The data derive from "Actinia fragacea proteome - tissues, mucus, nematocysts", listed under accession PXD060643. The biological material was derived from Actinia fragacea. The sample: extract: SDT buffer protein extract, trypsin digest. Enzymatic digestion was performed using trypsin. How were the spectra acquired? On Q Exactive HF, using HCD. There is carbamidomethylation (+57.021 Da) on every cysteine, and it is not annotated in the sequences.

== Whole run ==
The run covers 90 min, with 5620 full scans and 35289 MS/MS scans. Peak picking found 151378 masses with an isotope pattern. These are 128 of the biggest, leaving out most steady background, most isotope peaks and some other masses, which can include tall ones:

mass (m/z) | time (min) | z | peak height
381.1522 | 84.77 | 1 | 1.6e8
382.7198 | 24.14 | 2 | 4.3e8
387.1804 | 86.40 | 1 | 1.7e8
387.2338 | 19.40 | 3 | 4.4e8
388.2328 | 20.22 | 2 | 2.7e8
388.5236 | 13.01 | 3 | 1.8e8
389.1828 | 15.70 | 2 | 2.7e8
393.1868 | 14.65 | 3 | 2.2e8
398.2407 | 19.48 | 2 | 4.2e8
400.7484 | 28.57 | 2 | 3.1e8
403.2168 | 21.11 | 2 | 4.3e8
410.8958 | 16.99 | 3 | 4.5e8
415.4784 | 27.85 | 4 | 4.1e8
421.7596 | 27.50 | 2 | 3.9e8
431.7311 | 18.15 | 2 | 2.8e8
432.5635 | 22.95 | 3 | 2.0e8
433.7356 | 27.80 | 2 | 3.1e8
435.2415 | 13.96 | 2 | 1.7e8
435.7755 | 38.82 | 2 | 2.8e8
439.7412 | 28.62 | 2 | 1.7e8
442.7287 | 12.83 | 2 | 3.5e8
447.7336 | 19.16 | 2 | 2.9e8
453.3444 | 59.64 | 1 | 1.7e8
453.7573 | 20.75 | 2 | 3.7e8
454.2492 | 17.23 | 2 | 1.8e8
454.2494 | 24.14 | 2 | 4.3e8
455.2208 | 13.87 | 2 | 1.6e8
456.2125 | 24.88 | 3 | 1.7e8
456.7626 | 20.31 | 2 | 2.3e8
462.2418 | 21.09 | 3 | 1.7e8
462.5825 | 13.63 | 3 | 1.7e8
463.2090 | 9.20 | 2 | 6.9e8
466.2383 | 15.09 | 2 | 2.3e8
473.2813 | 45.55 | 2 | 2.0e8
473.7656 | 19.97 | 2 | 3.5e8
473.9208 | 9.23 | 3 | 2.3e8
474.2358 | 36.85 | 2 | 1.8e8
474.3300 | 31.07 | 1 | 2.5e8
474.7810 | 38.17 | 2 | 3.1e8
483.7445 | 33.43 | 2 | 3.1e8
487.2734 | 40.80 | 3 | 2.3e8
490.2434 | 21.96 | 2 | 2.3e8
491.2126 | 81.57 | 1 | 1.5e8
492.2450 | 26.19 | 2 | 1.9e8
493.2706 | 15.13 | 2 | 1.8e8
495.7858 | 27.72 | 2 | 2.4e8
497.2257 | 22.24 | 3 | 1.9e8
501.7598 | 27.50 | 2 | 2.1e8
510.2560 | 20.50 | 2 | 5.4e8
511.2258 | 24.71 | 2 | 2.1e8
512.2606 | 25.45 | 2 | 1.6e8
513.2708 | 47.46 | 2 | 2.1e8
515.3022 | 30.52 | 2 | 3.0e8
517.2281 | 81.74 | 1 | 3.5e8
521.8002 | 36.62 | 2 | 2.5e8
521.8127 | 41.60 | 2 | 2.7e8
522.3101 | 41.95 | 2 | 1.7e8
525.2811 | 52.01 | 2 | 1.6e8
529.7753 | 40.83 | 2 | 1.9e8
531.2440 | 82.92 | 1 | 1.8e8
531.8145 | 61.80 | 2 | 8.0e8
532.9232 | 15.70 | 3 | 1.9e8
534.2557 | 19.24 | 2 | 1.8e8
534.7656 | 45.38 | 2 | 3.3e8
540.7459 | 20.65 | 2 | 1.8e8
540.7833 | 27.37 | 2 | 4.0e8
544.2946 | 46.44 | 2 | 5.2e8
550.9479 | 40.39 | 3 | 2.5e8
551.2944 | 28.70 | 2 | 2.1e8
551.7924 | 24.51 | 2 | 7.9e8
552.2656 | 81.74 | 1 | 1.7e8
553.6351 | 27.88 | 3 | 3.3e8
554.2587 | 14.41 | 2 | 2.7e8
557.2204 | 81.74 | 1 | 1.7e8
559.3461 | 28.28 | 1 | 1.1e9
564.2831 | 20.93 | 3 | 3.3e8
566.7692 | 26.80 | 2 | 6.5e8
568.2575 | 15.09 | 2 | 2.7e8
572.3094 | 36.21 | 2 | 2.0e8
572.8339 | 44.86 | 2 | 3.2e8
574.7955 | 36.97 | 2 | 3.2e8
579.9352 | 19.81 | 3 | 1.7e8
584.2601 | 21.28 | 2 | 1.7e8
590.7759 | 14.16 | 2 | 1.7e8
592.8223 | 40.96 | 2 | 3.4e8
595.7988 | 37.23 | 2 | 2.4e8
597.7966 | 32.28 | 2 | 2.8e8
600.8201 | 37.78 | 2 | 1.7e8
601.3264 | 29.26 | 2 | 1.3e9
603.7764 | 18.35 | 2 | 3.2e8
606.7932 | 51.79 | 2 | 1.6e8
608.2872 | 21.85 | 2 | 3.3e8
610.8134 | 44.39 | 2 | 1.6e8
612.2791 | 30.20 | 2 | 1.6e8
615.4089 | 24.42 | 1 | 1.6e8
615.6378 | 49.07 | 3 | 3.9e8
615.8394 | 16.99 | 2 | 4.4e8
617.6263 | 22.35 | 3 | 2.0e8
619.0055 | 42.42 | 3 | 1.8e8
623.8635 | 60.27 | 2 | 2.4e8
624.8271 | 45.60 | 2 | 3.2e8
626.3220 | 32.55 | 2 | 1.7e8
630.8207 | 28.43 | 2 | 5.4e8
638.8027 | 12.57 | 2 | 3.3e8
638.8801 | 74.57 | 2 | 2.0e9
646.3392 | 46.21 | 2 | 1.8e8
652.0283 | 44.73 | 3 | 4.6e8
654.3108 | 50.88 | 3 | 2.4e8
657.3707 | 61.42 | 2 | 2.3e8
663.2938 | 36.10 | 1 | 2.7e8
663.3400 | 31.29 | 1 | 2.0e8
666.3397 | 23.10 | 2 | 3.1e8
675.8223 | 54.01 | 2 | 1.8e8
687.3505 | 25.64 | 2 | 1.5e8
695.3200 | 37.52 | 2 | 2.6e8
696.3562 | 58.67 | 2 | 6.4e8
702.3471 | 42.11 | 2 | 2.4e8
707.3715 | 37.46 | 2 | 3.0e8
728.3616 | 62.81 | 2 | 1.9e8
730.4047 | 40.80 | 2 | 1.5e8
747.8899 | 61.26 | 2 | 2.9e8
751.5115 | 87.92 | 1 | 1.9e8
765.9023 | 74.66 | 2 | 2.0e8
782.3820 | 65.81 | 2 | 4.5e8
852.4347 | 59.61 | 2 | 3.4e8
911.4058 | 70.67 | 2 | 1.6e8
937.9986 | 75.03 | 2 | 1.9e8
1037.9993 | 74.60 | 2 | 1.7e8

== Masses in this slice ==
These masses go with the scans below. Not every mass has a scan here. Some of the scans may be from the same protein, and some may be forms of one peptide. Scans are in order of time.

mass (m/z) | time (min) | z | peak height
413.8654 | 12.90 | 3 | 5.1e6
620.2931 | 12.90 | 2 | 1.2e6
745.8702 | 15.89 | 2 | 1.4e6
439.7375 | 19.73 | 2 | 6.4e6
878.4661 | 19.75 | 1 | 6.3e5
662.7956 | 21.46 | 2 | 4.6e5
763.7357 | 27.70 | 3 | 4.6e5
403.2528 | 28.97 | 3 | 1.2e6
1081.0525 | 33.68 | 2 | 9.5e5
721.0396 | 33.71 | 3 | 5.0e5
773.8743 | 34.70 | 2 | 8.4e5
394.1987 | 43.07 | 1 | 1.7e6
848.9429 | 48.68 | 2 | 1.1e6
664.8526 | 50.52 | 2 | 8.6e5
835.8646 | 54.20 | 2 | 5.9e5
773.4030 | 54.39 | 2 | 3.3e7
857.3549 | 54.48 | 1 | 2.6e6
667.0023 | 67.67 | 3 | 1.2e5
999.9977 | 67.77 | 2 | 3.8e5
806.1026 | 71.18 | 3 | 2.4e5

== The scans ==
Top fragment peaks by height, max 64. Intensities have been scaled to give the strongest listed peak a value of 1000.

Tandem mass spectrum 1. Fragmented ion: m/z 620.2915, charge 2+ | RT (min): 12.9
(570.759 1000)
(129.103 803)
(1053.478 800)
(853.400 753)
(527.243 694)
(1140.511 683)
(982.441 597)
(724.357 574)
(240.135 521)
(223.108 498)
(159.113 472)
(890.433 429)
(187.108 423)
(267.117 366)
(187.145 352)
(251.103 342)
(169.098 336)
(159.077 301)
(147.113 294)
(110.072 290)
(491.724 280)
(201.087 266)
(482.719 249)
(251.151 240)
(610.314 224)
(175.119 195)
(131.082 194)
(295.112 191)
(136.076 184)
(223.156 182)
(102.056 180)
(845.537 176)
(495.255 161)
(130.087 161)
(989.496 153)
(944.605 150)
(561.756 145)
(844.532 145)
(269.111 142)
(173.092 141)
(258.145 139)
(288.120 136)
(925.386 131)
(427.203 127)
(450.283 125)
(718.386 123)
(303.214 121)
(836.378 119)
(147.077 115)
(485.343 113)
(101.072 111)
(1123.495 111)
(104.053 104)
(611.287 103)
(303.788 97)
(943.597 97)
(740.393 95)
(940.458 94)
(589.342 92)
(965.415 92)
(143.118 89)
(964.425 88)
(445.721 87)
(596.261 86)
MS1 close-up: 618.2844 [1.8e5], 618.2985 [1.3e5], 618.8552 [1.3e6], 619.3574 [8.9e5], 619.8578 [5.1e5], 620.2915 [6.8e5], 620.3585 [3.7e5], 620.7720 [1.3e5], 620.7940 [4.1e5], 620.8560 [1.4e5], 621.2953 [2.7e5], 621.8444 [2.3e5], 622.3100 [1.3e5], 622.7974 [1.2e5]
Matches: {"VSAEENCFRK": "confident"}
Source protein: Uncharacterized protein LOC116301762 (LOC116301762, A0A6P8IJX0, Actinia tenebrosa)
Matched peaks:
imm(E)	102.056
y1-18	129.103
y1-17	130.087
int SA-28	131.082
y1	147.113
int SA	159.077
a2	159.113
b2-18	169.098
int AE-28	173.092
b2	187.108
int AE	201.087
b3-18	240.135
b3	258.145
int SAE	288.120
y2	303.214
y6^2	427.203
y3	450.283
y7-18^2	482.719
y7^2	491.724
y8^2	527.243
y9-18^2	561.756
y9^2	570.759
y4	610.314
p-18^2	611.287
y5	724.357
y6-17	836.378
y6	853.400
y7-18	964.425
y7-17	965.415
y7	982.441
y8	1053.478
y9-17	1123.495
y9	1140.511

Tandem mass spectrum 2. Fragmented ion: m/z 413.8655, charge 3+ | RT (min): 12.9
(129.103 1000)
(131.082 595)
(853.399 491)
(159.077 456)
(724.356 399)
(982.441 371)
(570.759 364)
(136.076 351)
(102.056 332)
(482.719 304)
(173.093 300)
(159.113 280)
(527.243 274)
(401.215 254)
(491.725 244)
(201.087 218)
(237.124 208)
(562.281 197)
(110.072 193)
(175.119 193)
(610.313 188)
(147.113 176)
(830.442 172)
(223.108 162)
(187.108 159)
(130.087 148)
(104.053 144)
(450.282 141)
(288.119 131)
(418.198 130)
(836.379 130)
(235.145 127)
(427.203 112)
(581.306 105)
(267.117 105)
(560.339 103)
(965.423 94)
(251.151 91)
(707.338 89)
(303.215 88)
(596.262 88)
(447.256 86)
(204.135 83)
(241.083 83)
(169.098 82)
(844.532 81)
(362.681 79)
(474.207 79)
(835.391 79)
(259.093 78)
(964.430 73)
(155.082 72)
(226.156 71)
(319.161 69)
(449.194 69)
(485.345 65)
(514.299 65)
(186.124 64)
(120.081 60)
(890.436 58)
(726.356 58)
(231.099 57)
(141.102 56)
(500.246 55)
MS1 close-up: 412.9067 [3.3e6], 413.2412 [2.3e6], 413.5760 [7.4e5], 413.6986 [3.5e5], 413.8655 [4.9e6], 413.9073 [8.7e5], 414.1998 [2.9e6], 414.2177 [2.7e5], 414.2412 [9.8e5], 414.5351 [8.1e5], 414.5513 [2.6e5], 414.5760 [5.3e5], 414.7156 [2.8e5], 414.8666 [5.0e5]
The same neutral mass as scan 1, at another charge and at about the same time. Shared peaks include that scan's y4, y5, y6, y6^2, y7, y7^2, y8^2 and y9^2.
Matches: {"VSAEENCFRK": "confident"}
Source protein: Uncharacterized protein LOC116301762 (LOC116301762, A0A6P8IJX0, Actinia tenebrosa)
Matched peaks:
imm(E)	102.056
imm(F)	120.081
y1-18	129.103
y1-17	130.087
int SA-28	131.082
y1	147.113
int SA	159.077
a2	159.113
b2-18	169.098
int AE-28	173.093
b2	187.108
int AE	201.087
int EE-28	231.099
int EE-18	241.083
int EE	259.093
int SAE	288.119
y2	303.215
y5^2	362.681
y6-18^2	418.198
y6^2	427.203
y3	450.282
y7-18^2	482.719
y7^2	491.725
y8^2	527.243
y9^2	570.759
y4	610.313
y5	724.356
y6-18	835.391
y6-17	836.379
y6	853.399
y7-18	964.430
y7-17	965.423
y7	982.441

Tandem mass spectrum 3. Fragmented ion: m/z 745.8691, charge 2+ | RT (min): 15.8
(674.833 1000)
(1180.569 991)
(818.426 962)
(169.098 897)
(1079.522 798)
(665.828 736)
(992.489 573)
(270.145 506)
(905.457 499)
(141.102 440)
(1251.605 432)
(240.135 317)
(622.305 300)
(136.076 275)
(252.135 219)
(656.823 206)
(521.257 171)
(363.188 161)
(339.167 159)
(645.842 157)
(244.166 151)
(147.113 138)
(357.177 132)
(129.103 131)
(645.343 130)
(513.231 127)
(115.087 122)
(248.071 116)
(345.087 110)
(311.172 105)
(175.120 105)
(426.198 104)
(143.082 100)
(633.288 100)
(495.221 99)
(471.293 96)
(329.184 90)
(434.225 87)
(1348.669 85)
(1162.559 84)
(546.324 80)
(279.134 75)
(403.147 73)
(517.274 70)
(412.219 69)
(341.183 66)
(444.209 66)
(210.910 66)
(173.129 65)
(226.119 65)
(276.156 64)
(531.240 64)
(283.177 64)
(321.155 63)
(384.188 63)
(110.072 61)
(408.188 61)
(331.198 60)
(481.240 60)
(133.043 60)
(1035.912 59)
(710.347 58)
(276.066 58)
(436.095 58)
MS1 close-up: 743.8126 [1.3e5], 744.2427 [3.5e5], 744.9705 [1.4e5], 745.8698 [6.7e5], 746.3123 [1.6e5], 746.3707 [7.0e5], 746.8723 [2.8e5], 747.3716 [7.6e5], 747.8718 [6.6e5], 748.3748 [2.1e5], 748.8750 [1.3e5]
Matches: {"AAPATSSSPVTSASEK": "confident"}
Source protein: Elongation factor 1-delta-like isoform X1 (LOC116290423, A0A6P8HL25, Actinia tenebrosa)
Matched peaks:
a2	115.087
y1-18	129.103
int AP-28	141.102
b2	143.082
y1	147.113
int AP	169.098
b3	240.135
int PAT-18	252.135
int PAT	270.145
y2	276.156
a4	283.177
b4	311.172
int APAT	341.183
int PATS	357.177
y3	363.188
b5	412.219
y4	434.225
int PATSS	444.209
b6-18	481.240
y5	521.257
int PATSSS	531.240
y6	622.305
y14-18^2	665.828
y14^2	674.833
y15^2	710.347
y8	818.426
y9	905.457
y10	992.489
y11	1079.522
y12-18	1162.559
y12	1180.569
y13	1251.605
y14	1348.669

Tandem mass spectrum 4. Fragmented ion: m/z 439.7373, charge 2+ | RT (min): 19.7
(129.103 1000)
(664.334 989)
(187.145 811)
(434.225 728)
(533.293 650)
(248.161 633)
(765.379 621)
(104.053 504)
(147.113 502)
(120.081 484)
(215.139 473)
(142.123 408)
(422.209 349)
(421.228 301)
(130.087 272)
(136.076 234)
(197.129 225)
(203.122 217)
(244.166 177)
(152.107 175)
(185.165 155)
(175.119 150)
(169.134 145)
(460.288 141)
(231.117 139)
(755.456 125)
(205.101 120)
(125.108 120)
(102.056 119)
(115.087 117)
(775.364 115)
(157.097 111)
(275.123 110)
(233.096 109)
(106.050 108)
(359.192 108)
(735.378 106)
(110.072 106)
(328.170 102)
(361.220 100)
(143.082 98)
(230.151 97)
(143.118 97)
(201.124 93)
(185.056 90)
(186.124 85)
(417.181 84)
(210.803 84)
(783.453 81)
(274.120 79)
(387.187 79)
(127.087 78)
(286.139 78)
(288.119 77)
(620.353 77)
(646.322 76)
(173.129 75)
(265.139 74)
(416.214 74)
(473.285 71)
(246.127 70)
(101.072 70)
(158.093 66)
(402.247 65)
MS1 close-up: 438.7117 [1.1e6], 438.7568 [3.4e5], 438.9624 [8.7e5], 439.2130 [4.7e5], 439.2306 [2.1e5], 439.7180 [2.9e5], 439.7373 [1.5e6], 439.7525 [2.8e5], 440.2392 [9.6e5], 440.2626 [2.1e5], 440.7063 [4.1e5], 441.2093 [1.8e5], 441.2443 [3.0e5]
Matches: {"LTMVGETK": "confident"}
Source protein: Uncharacterized protein LOC116301762 (LOC116301762, A0A6P8IJX0, Actinia tenebrosa)
Matched peaks:
imm(E)	102.056
imm(M)	104.053
y1-18	129.103
y1-17	130.087
y1	147.113
int VG	157.097
a2	187.145
b2-18	197.129
int MV-28	203.122
int TM-28	205.101
b2	215.139
y2-18	230.151
int MV	231.117
int TM	233.096
y2	248.161
int VGE	286.139
int GET	288.119
b3-18	328.170
y3-18	359.192
int VGET	387.187
y4-18	416.214
int MVGE	417.181
y4	434.225
y5	533.293
y6-18	646.322
y6	664.334
y7	765.379

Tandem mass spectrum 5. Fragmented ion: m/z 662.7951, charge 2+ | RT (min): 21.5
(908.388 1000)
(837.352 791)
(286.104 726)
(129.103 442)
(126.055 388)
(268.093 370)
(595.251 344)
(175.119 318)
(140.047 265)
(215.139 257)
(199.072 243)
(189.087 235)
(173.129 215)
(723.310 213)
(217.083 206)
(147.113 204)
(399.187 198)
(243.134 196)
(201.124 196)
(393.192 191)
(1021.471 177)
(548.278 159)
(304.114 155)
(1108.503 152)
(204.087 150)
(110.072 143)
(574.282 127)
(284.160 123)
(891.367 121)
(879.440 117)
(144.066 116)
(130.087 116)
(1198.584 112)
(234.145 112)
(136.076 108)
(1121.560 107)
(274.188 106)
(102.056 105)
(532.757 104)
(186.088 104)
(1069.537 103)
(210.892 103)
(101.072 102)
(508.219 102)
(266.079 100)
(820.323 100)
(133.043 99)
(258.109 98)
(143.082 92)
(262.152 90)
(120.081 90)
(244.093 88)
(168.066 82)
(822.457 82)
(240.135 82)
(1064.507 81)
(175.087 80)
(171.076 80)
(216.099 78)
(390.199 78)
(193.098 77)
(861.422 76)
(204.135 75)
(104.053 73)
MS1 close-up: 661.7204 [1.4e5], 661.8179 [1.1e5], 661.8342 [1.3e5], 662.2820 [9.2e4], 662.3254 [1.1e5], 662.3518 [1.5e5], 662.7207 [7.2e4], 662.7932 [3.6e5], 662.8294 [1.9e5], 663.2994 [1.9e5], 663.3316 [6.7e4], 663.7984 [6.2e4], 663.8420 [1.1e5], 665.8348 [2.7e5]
Matches: {"DTSLANQSDMSR": "confident"}
Source protein: Cytochrome b-c1 complex subunit Rieske, mitochondrial (LOC116300614, A0A6P8IF78, Actinia tenebrosa)
Matched peaks:
imm(Q)	101.072
imm(M)	104.053
int SL-28	173.129
y1	175.119
int AN	186.088
a2	189.087
b2-18	199.072
int SL	201.124
int QS	216.099
b2	217.083
y2	262.152
b3-18	286.104
b3	304.114
y3	393.192
b4-18	399.187
y4	508.219
y5	595.251
y6	723.310
y7-17	820.323
y7	837.352
y8-17	891.367
y8	908.388
y9	1021.471
y10	1108.503

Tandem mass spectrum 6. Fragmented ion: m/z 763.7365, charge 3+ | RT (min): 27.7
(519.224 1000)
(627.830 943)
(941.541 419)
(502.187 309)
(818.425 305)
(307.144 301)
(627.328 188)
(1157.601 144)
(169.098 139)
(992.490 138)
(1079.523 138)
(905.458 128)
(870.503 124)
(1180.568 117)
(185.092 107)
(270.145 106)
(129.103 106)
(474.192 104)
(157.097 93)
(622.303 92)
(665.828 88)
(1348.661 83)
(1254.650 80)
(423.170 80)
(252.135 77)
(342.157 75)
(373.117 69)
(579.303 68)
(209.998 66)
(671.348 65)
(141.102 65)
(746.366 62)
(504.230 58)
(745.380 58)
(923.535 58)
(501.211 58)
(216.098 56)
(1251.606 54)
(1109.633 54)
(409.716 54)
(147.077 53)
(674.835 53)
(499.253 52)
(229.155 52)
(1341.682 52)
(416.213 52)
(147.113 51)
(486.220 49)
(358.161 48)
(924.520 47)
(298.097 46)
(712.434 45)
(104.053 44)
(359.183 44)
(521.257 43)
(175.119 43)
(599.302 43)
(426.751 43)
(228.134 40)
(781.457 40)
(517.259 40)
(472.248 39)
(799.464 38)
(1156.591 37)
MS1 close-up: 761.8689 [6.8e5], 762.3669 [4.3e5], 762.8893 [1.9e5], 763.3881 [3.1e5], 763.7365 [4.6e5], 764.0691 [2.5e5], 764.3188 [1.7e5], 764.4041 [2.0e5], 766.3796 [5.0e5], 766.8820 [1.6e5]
Compared with scan 3, the neutral mass is about 798.46 Da heavier. Recurring here: that scan's y8, y9, y10, y11, y12, y13, y14 and y14^2. Shifted by that mass: scan 3's b2 to 941.541 (b9 here), b4 to 1109.633 (b11 here).
Matches: {"KIQQTLSAAPATSSSPVTSASEK": "confident"}
Source protein: Elongation factor 1-delta-like isoform X1 (LOC116290423, A0A6P8HL25, Actinia tenebrosa)
Matched peaks:
y1-18	129.103
y1	147.113
int PAT-18	252.135
int PAT	270.145
y8^2	409.716
y4-18	416.213
b8-18^2	426.751
y5-17	504.230
y5	521.257
y6	622.303
y14-18^2	665.828
y14^2	674.835
b6	712.434
b7-18	781.457
b7	799.464
y8	818.425
b8	870.503
y9	905.458
b9-18	923.535
b9-17	924.520
b9	941.541
y10	992.490
y11	1079.523
b11	1109.633
y12	1180.568
y13	1251.606
y14	1348.661

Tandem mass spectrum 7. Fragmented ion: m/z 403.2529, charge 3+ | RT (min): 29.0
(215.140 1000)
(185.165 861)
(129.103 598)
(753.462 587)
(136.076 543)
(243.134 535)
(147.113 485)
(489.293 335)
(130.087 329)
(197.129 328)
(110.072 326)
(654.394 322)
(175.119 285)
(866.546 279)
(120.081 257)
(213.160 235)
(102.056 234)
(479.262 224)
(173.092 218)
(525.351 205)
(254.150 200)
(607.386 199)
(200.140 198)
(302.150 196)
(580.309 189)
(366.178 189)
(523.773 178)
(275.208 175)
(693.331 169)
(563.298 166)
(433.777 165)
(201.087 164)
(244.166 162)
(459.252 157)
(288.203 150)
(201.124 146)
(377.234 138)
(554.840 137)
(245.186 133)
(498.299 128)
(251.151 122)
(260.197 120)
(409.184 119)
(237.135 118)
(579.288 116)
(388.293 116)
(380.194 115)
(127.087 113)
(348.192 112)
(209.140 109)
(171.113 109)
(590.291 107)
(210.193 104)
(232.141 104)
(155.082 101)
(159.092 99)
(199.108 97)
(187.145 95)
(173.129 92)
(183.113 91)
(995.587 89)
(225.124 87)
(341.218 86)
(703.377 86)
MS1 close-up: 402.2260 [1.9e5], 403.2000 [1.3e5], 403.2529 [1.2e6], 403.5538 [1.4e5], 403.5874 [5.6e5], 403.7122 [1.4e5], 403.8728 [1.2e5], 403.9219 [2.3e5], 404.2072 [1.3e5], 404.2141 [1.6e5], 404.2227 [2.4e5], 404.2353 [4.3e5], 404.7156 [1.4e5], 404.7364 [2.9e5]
Matches: {"VLEIVEHLKK": "confident"}
Source protein: Uncharacterized protein LOC116301762 (LOC116301762, A0A6P8IJX0, Actinia tenebrosa)
Matched peaks:
imm(E)	102.056
imm(H)	110.072
y1-18	129.103
y1-17	130.087
y1	147.113
a2	185.165
b2	213.160
y2	275.208
int VEH	366.178
y6^2	377.234
int EHL	380.194
y3	388.293
y7^2	433.777
int IVEH	479.262
y8-18^2	489.293
y8^2	498.299
y4	525.351
y9^2	554.840
y5	654.394
y6	753.462
y7	866.546
y8	995.587

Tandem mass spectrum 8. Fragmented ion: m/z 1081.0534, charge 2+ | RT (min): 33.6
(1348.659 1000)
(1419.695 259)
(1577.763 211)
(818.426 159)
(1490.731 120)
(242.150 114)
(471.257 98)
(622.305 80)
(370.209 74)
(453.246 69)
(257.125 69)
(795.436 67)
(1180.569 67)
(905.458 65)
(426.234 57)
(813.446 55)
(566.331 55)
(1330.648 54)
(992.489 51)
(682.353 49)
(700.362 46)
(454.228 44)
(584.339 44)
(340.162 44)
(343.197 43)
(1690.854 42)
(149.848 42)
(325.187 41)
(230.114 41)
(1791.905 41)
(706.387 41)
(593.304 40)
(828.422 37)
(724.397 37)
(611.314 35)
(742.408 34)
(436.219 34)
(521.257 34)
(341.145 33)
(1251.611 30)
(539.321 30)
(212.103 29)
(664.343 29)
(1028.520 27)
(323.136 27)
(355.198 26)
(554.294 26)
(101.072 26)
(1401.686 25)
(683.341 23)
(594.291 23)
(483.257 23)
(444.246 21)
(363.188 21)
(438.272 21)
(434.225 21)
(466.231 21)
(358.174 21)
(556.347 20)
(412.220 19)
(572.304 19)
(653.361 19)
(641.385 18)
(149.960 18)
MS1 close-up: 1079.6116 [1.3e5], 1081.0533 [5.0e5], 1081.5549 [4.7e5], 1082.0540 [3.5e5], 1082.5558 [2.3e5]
Against scan 6, the neutral mass is about 128.10 Da lighter. Shared peaks include scan 6's y5, y6, y8, y9, y10, y12, y13 and y14. Shifted by that mass: scan 6's b6 to 584.339 (b5 here), b8 to 742.408 (b7 here), b9 to 813.446 (b8 here).
Matches: {"IQQTLSAAPATSSSPVTSASEK": "confident"}
Source protein: Elongation factor 1-delta-like isoform X1 (LOC116290423, A0A6P8HL25, Actinia tenebrosa)
Matched peaks:
imm(Q)	101.072
int QT-18	212.103
int QT	230.114
b2	242.150
int QQ	257.125
int QTL-18	325.187
int QQT-18	340.162
int QTL	343.197
int QQT	358.174
y3	363.188
b3	370.209
y4	434.225
b4-18	453.246
b4-17	454.228
b4	471.257
y5	521.257
a5	556.347
b5-18	566.331
b5	584.339
y6	622.305
b6-18	653.361
b7-18	724.397
b7	742.408
b8-18	795.436
b8	813.446
y8	818.426
y9	905.458
y10	992.489
y12	1180.569
y13	1251.611
y14-18	1330.648
y14	1348.659
y15-18	1401.686
y15	1419.695
y16	1490.731
y17	1577.763
y18	1690.854
y19	1791.905

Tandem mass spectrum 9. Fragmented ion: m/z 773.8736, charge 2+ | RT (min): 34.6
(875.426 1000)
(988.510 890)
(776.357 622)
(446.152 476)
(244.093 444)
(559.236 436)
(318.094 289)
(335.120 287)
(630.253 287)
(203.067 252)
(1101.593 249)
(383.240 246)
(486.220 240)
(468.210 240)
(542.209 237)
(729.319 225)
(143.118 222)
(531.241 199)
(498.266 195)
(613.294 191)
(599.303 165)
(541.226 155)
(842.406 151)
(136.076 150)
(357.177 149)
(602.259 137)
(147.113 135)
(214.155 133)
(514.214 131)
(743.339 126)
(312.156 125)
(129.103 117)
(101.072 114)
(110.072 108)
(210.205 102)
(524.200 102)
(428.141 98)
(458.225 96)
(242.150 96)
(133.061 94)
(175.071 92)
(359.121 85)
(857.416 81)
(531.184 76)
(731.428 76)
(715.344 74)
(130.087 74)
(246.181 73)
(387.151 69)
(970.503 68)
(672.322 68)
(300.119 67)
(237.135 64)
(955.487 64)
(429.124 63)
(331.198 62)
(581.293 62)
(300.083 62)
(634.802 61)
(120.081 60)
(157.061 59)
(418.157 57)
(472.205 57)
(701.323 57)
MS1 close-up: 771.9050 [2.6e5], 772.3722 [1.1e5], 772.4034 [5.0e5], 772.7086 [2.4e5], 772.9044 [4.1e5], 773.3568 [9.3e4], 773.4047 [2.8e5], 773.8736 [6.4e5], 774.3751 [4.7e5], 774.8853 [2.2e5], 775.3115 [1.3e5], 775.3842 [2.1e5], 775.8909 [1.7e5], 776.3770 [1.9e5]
Matches: {"SDDQLIVYDDHVK": "confident"}
Source protein: Uncharacterized protein LOC116301762 (LOC116301762, A0A6P8IJX0, Actinia tenebrosa)
Matched peaks:
imm(Q)	101.072
imm(H)	110.072
y1-18	129.103
y1-17	130.087
imm(Y)	136.076
y1	147.113
a2	175.071
b2	203.067
int QL-28	214.155
int HV	237.135
int QL	242.150
int DQ	244.093
y2	246.181
b3-18	300.083
b3	318.094
int DQL	357.177
int DDQ	359.121
y3	383.240
a4	418.157
b4-18	428.141
b4-17	429.124
b4	446.152
int DDQL	472.205
y4	498.266
int YDDH	531.184
a5	531.241
b5-18	541.226
b5-17	542.209
b5	559.236
y5	613.294
b6	672.322
y6	776.357
y7-18	857.416
y7	875.426
y8-18	970.503
y8	988.510
y9	1101.593

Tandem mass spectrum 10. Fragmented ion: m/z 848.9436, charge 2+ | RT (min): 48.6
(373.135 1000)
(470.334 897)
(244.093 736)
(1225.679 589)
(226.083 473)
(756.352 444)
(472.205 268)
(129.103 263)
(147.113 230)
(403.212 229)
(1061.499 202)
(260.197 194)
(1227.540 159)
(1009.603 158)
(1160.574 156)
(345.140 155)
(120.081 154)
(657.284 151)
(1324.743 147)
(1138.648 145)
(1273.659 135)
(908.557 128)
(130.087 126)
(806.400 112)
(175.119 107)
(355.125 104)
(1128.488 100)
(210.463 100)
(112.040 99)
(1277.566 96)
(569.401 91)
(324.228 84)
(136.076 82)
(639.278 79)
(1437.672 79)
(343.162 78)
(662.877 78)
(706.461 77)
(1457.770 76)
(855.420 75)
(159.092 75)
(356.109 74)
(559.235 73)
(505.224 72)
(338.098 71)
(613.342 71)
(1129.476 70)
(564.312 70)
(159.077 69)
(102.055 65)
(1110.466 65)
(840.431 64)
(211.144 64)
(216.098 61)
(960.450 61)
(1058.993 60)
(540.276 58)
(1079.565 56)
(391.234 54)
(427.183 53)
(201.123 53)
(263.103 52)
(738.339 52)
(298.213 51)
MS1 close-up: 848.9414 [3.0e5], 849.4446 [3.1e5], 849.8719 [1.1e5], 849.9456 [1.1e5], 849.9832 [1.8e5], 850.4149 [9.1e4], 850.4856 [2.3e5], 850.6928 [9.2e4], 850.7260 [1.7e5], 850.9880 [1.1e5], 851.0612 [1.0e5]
Matches: {"(ac)-SNEVSETTTHVPLLK": "confident"}
Source protein: Endothelin-converting enzyme 1-like (LOC116297527, A0A6P8I268, Actinia tenebrosa)
Matched peaks:
a1	102.055
y1-18	129.103
y1-17	130.087
y1	147.113
int PL	211.144
a2	216.098
b2-18	226.083
b2	244.093
y2	260.197
int PLL	324.228
int NEV	343.162
a3	345.140
b3-18	355.125
b3-17	356.109
b3	373.135
y4	470.334
b4	472.205
b5	559.235
y5	569.401
y11^2	613.342
y12^2	662.877
y6	706.461
p-17^2	840.431
y8	908.557
y9	1009.603
b10-18	1110.466
b10	1128.488
y10	1138.648
y11	1225.679
b11	1227.540
y12	1324.743
b13	1437.672

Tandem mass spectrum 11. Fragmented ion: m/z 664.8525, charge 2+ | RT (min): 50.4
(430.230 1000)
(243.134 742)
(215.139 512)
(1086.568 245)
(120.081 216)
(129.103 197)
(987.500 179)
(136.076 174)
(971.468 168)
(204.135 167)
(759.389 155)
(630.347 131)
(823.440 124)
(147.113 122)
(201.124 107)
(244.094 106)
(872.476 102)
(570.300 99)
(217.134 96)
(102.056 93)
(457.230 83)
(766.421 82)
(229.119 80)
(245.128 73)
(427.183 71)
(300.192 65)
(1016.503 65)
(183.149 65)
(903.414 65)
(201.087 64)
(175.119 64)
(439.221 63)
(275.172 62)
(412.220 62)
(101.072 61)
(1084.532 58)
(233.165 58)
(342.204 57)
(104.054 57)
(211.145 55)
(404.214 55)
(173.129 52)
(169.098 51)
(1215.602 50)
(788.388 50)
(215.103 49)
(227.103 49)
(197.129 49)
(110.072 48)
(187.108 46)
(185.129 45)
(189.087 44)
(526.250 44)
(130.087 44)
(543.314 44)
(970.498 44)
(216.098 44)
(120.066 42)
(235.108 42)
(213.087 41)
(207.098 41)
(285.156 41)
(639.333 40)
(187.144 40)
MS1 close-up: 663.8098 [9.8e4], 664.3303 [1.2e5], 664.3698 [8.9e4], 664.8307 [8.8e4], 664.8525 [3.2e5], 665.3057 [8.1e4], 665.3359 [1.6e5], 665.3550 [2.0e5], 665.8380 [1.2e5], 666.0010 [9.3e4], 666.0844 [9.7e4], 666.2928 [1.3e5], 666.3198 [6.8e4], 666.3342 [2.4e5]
Matches: not identified

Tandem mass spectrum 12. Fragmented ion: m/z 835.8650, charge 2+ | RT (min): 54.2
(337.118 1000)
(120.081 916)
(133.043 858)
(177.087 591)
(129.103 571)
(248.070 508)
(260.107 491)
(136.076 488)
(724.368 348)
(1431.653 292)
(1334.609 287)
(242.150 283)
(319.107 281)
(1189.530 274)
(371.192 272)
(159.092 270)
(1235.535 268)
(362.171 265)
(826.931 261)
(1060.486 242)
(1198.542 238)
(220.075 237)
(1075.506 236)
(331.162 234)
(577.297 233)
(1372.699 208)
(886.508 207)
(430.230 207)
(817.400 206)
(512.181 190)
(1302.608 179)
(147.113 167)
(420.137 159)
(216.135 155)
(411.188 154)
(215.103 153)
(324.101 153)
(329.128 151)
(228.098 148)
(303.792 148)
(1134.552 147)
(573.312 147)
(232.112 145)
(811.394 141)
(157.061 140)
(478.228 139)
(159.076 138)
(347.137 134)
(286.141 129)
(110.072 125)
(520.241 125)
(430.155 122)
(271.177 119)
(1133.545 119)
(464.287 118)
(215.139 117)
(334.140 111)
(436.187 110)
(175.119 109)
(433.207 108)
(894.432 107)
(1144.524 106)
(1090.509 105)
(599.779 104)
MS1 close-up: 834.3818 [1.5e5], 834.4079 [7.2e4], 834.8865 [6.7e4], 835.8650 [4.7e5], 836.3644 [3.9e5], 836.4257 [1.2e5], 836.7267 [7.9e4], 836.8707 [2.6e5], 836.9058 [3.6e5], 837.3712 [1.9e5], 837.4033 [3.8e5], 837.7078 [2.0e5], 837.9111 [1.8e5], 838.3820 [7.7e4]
Matches: {"SKDVFFSTYCVCSA": "confident"}
Source protein: Uncharacterized protein LOC116301762 (LOC116301762, A0A6P8IJX0, Actinia tenebrosa)
Matched peaks:
imm(F)	120.081
imm(C(cam))	133.043
imm(Y)	136.076
y2-18	159.076
y2	177.087
b2	216.135
y3-18	319.107
int VCS-18	329.128
b3	331.162
y3	337.118
int VCS	347.137
int DVF	362.171
int CVC	420.137
b4	430.230
y4	436.187
int STYC	512.181
b5	577.297
b6	724.368
b7	811.394
b8-18	894.432
b9	1075.506
b10	1235.535
b11	1334.609

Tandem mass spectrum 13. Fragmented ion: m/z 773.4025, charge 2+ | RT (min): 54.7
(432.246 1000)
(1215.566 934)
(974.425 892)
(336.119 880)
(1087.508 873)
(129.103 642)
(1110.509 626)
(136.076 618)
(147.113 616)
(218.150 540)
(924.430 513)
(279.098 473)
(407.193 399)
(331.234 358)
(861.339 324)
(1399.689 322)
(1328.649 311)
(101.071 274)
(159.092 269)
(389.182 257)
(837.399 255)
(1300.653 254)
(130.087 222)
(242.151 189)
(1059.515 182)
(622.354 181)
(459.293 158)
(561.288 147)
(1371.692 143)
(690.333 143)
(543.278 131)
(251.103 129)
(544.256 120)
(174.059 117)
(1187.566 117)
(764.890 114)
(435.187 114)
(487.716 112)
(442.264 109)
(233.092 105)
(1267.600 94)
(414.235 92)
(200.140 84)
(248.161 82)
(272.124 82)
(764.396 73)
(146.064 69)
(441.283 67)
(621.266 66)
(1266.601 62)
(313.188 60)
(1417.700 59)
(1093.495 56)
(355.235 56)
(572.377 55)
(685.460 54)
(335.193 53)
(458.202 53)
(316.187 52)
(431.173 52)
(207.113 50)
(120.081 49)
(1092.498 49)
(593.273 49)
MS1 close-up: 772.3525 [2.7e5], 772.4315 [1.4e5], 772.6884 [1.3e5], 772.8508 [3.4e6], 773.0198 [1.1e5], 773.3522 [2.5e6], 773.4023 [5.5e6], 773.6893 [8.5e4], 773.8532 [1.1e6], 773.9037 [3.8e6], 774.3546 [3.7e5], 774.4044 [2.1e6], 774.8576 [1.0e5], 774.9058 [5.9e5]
Matches: no reliable match

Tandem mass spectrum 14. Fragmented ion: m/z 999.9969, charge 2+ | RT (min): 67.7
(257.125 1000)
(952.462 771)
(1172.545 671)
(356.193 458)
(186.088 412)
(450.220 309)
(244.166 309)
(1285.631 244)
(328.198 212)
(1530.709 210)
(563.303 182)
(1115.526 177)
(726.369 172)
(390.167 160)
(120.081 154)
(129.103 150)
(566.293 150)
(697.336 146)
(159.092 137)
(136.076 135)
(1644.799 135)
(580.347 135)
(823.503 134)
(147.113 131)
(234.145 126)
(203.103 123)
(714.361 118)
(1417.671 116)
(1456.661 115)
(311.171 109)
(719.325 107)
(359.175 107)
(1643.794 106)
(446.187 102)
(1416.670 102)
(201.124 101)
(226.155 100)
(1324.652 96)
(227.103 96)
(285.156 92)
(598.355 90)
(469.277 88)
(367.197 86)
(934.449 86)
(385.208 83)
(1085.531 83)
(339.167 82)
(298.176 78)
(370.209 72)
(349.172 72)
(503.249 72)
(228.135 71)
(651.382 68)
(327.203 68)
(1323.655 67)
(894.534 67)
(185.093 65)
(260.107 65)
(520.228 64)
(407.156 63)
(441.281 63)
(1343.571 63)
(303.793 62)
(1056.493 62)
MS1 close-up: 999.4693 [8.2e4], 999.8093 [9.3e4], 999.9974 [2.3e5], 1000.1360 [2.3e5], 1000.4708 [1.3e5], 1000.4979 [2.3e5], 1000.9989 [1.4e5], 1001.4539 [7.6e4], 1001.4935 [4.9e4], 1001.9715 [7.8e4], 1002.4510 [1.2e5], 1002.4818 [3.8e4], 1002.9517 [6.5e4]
Matches: {"ANAVINMIGYPEYITDSK": "confident"}
Source protein: Endothelin-converting enzyme 1-like (LOC116297527, A0A6P8I268, Actinia tenebrosa)
Matched peaks:
y1-18	129.103
imm(Y)	136.076
y1	147.113
b2	186.088
int PE	227.103
int IN	228.135
y2	234.145
b3	257.125
int NAV	285.156
int VIN	327.203
a4	328.198
b4-17	339.167
y3	349.172
b4	356.193
int INM	359.175
int YPE	390.167
a5	441.281
y4	450.220
b5	469.277
int PEYI	503.249
y5	563.303
b6-17	566.293
b7-17	697.336
b7	714.361
int PEYITD	719.325
y6	726.369
y8-18	934.449
y8	952.462
y9	1115.526
y10	1172.545
y11	1285.631
y12	1416.670
y12 M+1	1417.671
y13	1530.709
y14	1643.794
y14 M+1	1644.799

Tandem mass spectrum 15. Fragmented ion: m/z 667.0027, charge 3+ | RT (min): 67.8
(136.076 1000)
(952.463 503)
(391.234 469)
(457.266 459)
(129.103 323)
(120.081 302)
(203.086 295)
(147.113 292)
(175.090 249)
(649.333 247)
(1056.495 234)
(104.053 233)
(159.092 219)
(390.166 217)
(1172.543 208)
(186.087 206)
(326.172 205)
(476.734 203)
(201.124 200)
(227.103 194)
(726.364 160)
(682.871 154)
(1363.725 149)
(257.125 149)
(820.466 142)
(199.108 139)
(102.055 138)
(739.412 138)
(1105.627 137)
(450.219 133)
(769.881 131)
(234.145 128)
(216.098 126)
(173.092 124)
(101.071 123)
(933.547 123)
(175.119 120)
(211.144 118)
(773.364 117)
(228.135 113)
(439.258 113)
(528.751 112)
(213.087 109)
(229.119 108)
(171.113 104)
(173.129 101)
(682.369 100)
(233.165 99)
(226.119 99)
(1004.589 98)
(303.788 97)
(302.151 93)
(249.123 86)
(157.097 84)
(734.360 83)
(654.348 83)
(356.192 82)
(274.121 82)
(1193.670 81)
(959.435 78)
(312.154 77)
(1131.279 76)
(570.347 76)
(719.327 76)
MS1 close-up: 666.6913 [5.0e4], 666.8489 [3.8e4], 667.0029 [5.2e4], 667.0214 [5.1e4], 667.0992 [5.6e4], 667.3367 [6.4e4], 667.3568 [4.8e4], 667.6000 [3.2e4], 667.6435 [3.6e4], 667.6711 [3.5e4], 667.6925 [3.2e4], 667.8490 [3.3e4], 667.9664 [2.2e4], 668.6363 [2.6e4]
The same neutral mass as scan 14, in a different charge state and at about the same time. Recurring here: scan 14's b3, b4, y1, y2, y4, y6, y8 and y10.
Matches: {"ANAVINMIGYPEYITDSK": "confident"}
Source protein: Endothelin-converting enzyme 1-like (LOC116297527, A0A6P8I268, Actinia tenebrosa)
Matched peaks:
imm(E)	102.055
imm(M)	104.053
y1-18	129.103
imm(Y)	136.076
y1	147.113
y3^2	175.090
b2	186.087
y2	234.145
b3	257.125
int MIG	302.151
b4	356.192
int YPE	390.166
y4	450.219
y8^2	476.734
int PEYITD	719.327
y6	726.364
y8	952.463
y10	1172.543

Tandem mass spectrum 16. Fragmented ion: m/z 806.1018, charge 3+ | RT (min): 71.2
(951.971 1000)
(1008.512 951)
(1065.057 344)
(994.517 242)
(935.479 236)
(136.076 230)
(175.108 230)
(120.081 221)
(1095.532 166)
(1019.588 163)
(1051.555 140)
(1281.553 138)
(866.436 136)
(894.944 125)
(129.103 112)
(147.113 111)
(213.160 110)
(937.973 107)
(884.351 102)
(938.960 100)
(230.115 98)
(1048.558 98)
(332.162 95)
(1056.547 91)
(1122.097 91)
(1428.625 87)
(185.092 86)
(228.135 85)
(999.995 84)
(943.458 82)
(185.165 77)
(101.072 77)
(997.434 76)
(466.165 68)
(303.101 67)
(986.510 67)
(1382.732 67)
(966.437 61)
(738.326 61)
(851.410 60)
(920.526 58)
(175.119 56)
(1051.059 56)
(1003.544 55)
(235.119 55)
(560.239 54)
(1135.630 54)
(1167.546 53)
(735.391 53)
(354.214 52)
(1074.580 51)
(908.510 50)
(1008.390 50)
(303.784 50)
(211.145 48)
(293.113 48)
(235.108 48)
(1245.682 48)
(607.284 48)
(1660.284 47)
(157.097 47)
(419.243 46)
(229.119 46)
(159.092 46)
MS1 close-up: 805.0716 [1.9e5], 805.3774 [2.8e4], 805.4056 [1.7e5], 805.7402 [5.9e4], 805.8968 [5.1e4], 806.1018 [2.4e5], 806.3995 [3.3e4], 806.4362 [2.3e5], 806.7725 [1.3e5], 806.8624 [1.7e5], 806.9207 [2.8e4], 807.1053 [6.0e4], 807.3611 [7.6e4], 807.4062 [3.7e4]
Matches: {"KGPAPLNLEVPEHSFDGNLLIVG": "confident"}
Source protein: Cytochrome b-c1 complex subunit Rieske, mitochondrial (LOC116300614, A0A6P8IF78, Actinia tenebrosa)
Matched peaks:
imm(F)	120.081
y2-18	157.097
y2	175.108
int IV-28	185.165
int PL	211.145
int IV	213.160
int LN	228.135
int EV	229.119
int SF	235.108
b4	354.214
b14^2	735.391
b16^2	866.436
b17^2	894.944
b9	920.526
b18-17^2	943.458
b18^2	951.971
b19-17^2	999.995
b19^2	1008.512
b10	1019.588
b20-17^2	1056.547
b20^2	1065.057
b12	1245.682
b13	1382.732

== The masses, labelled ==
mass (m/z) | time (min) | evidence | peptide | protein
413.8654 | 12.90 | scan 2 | VSAEENCFRK | Uncharacterized protein LOC116301762 (A0A6P8IJX0)
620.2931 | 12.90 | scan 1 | VSAEENCFRK | Uncharacterized protein LOC116301762 (A0A6P8IJX0)
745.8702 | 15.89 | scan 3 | AAPATSSSPVTSASEK | Elongation factor 1-delta-like isoform X1 (A0A6P8HL25)
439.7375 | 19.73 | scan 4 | LTMVGETK | Uncharacterized protein LOC116301762 (A0A6P8IJX0)
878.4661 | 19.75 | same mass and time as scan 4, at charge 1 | LTMVGETK | Uncharacterized protein LOC116301762 (A0A6P8IJX0)
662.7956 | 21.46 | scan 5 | DTSLANQSDMSR | Cytochrome b-c1 complex subunit Rieske, mitochondrial (A0A6P8IF78)
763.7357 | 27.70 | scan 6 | KIQQTLSAAPATSSSPVTSASEK | Elongation factor 1-delta-like isoform X1 (A0A6P8HL25)
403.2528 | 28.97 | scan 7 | VLEIVEHLKK | Uncharacterized protein LOC116301762 (A0A6P8IJX0)
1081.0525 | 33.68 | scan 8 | IQQTLSAAPATSSSPVTSASEK | Elongation factor 1-delta-like isoform X1 (A0A6P8HL25)
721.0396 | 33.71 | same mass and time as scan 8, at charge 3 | IQQTLSAAPATSSSPVTSASEK | Elongation factor 1-delta-like isoform X1 (A0A6P8HL25)
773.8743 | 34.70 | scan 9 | SDDQLIVYDDHVK | Uncharacterized protein LOC116301762 (A0A6P8IJX0)
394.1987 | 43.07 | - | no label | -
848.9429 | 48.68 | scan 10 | (ac)-SNEVSETTTHVPLLK | Endothelin-converting enzyme 1-like (A0A6P8I268)
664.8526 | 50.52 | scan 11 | no label | -
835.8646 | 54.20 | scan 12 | SKDVFFSTYCVCSA | Uncharacterized protein LOC116301762 (A0A6P8IJX0)
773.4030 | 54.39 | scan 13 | no label | -
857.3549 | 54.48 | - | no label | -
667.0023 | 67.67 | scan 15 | ANAVINMIGYPEYITDSK | Endothelin-converting enzyme 1-like (A0A6P8I268)
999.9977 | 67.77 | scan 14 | ANAVINMIGYPEYITDSK | Endothelin-converting enzyme 1-like (A0A6P8I268)
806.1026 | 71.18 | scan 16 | KGPAPLNLEVPEHSFDGNLLIVG | Cytochrome b-c1 complex subunit Rieske, mitochondrial (A0A6P8IF78)

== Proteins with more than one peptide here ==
- Scans 1, 2, 4, 7, 9 and 12: 5 peptides of Uncharacterized protein LOC116301762 (LOC116301762, A0A6P8IJX0, Actinia tenebrosa). These scans cover residues 10-17, 255-268, 294-306, 369-378 and 476-485 of its 557 residues.
- Scans 3, 6 and 8: 3 peptides of Elongation factor 1-delta-like isoform X1 (LOC116290423, A0A6P8HL25, Actinia tenebrosa). These scans cover residues 67-89 of its 279 residues.
- Scans 5 and 16: 2 peptides of Cytochrome b-c1 complex subunit Rieske, mitochondrial (LOC116300614, A0A6P8IF78, Actinia tenebrosa). These scans cover residues 95-106 and 247-269 of its 269 residues.
- Scans 10, 14 and 15: 2 peptides of Endothelin-converting enzyme 1-like (LOC116297527, A0A6P8I268, Actinia tenebrosa). These scans cover residues 2-16 and 327-344 of its 456 residues.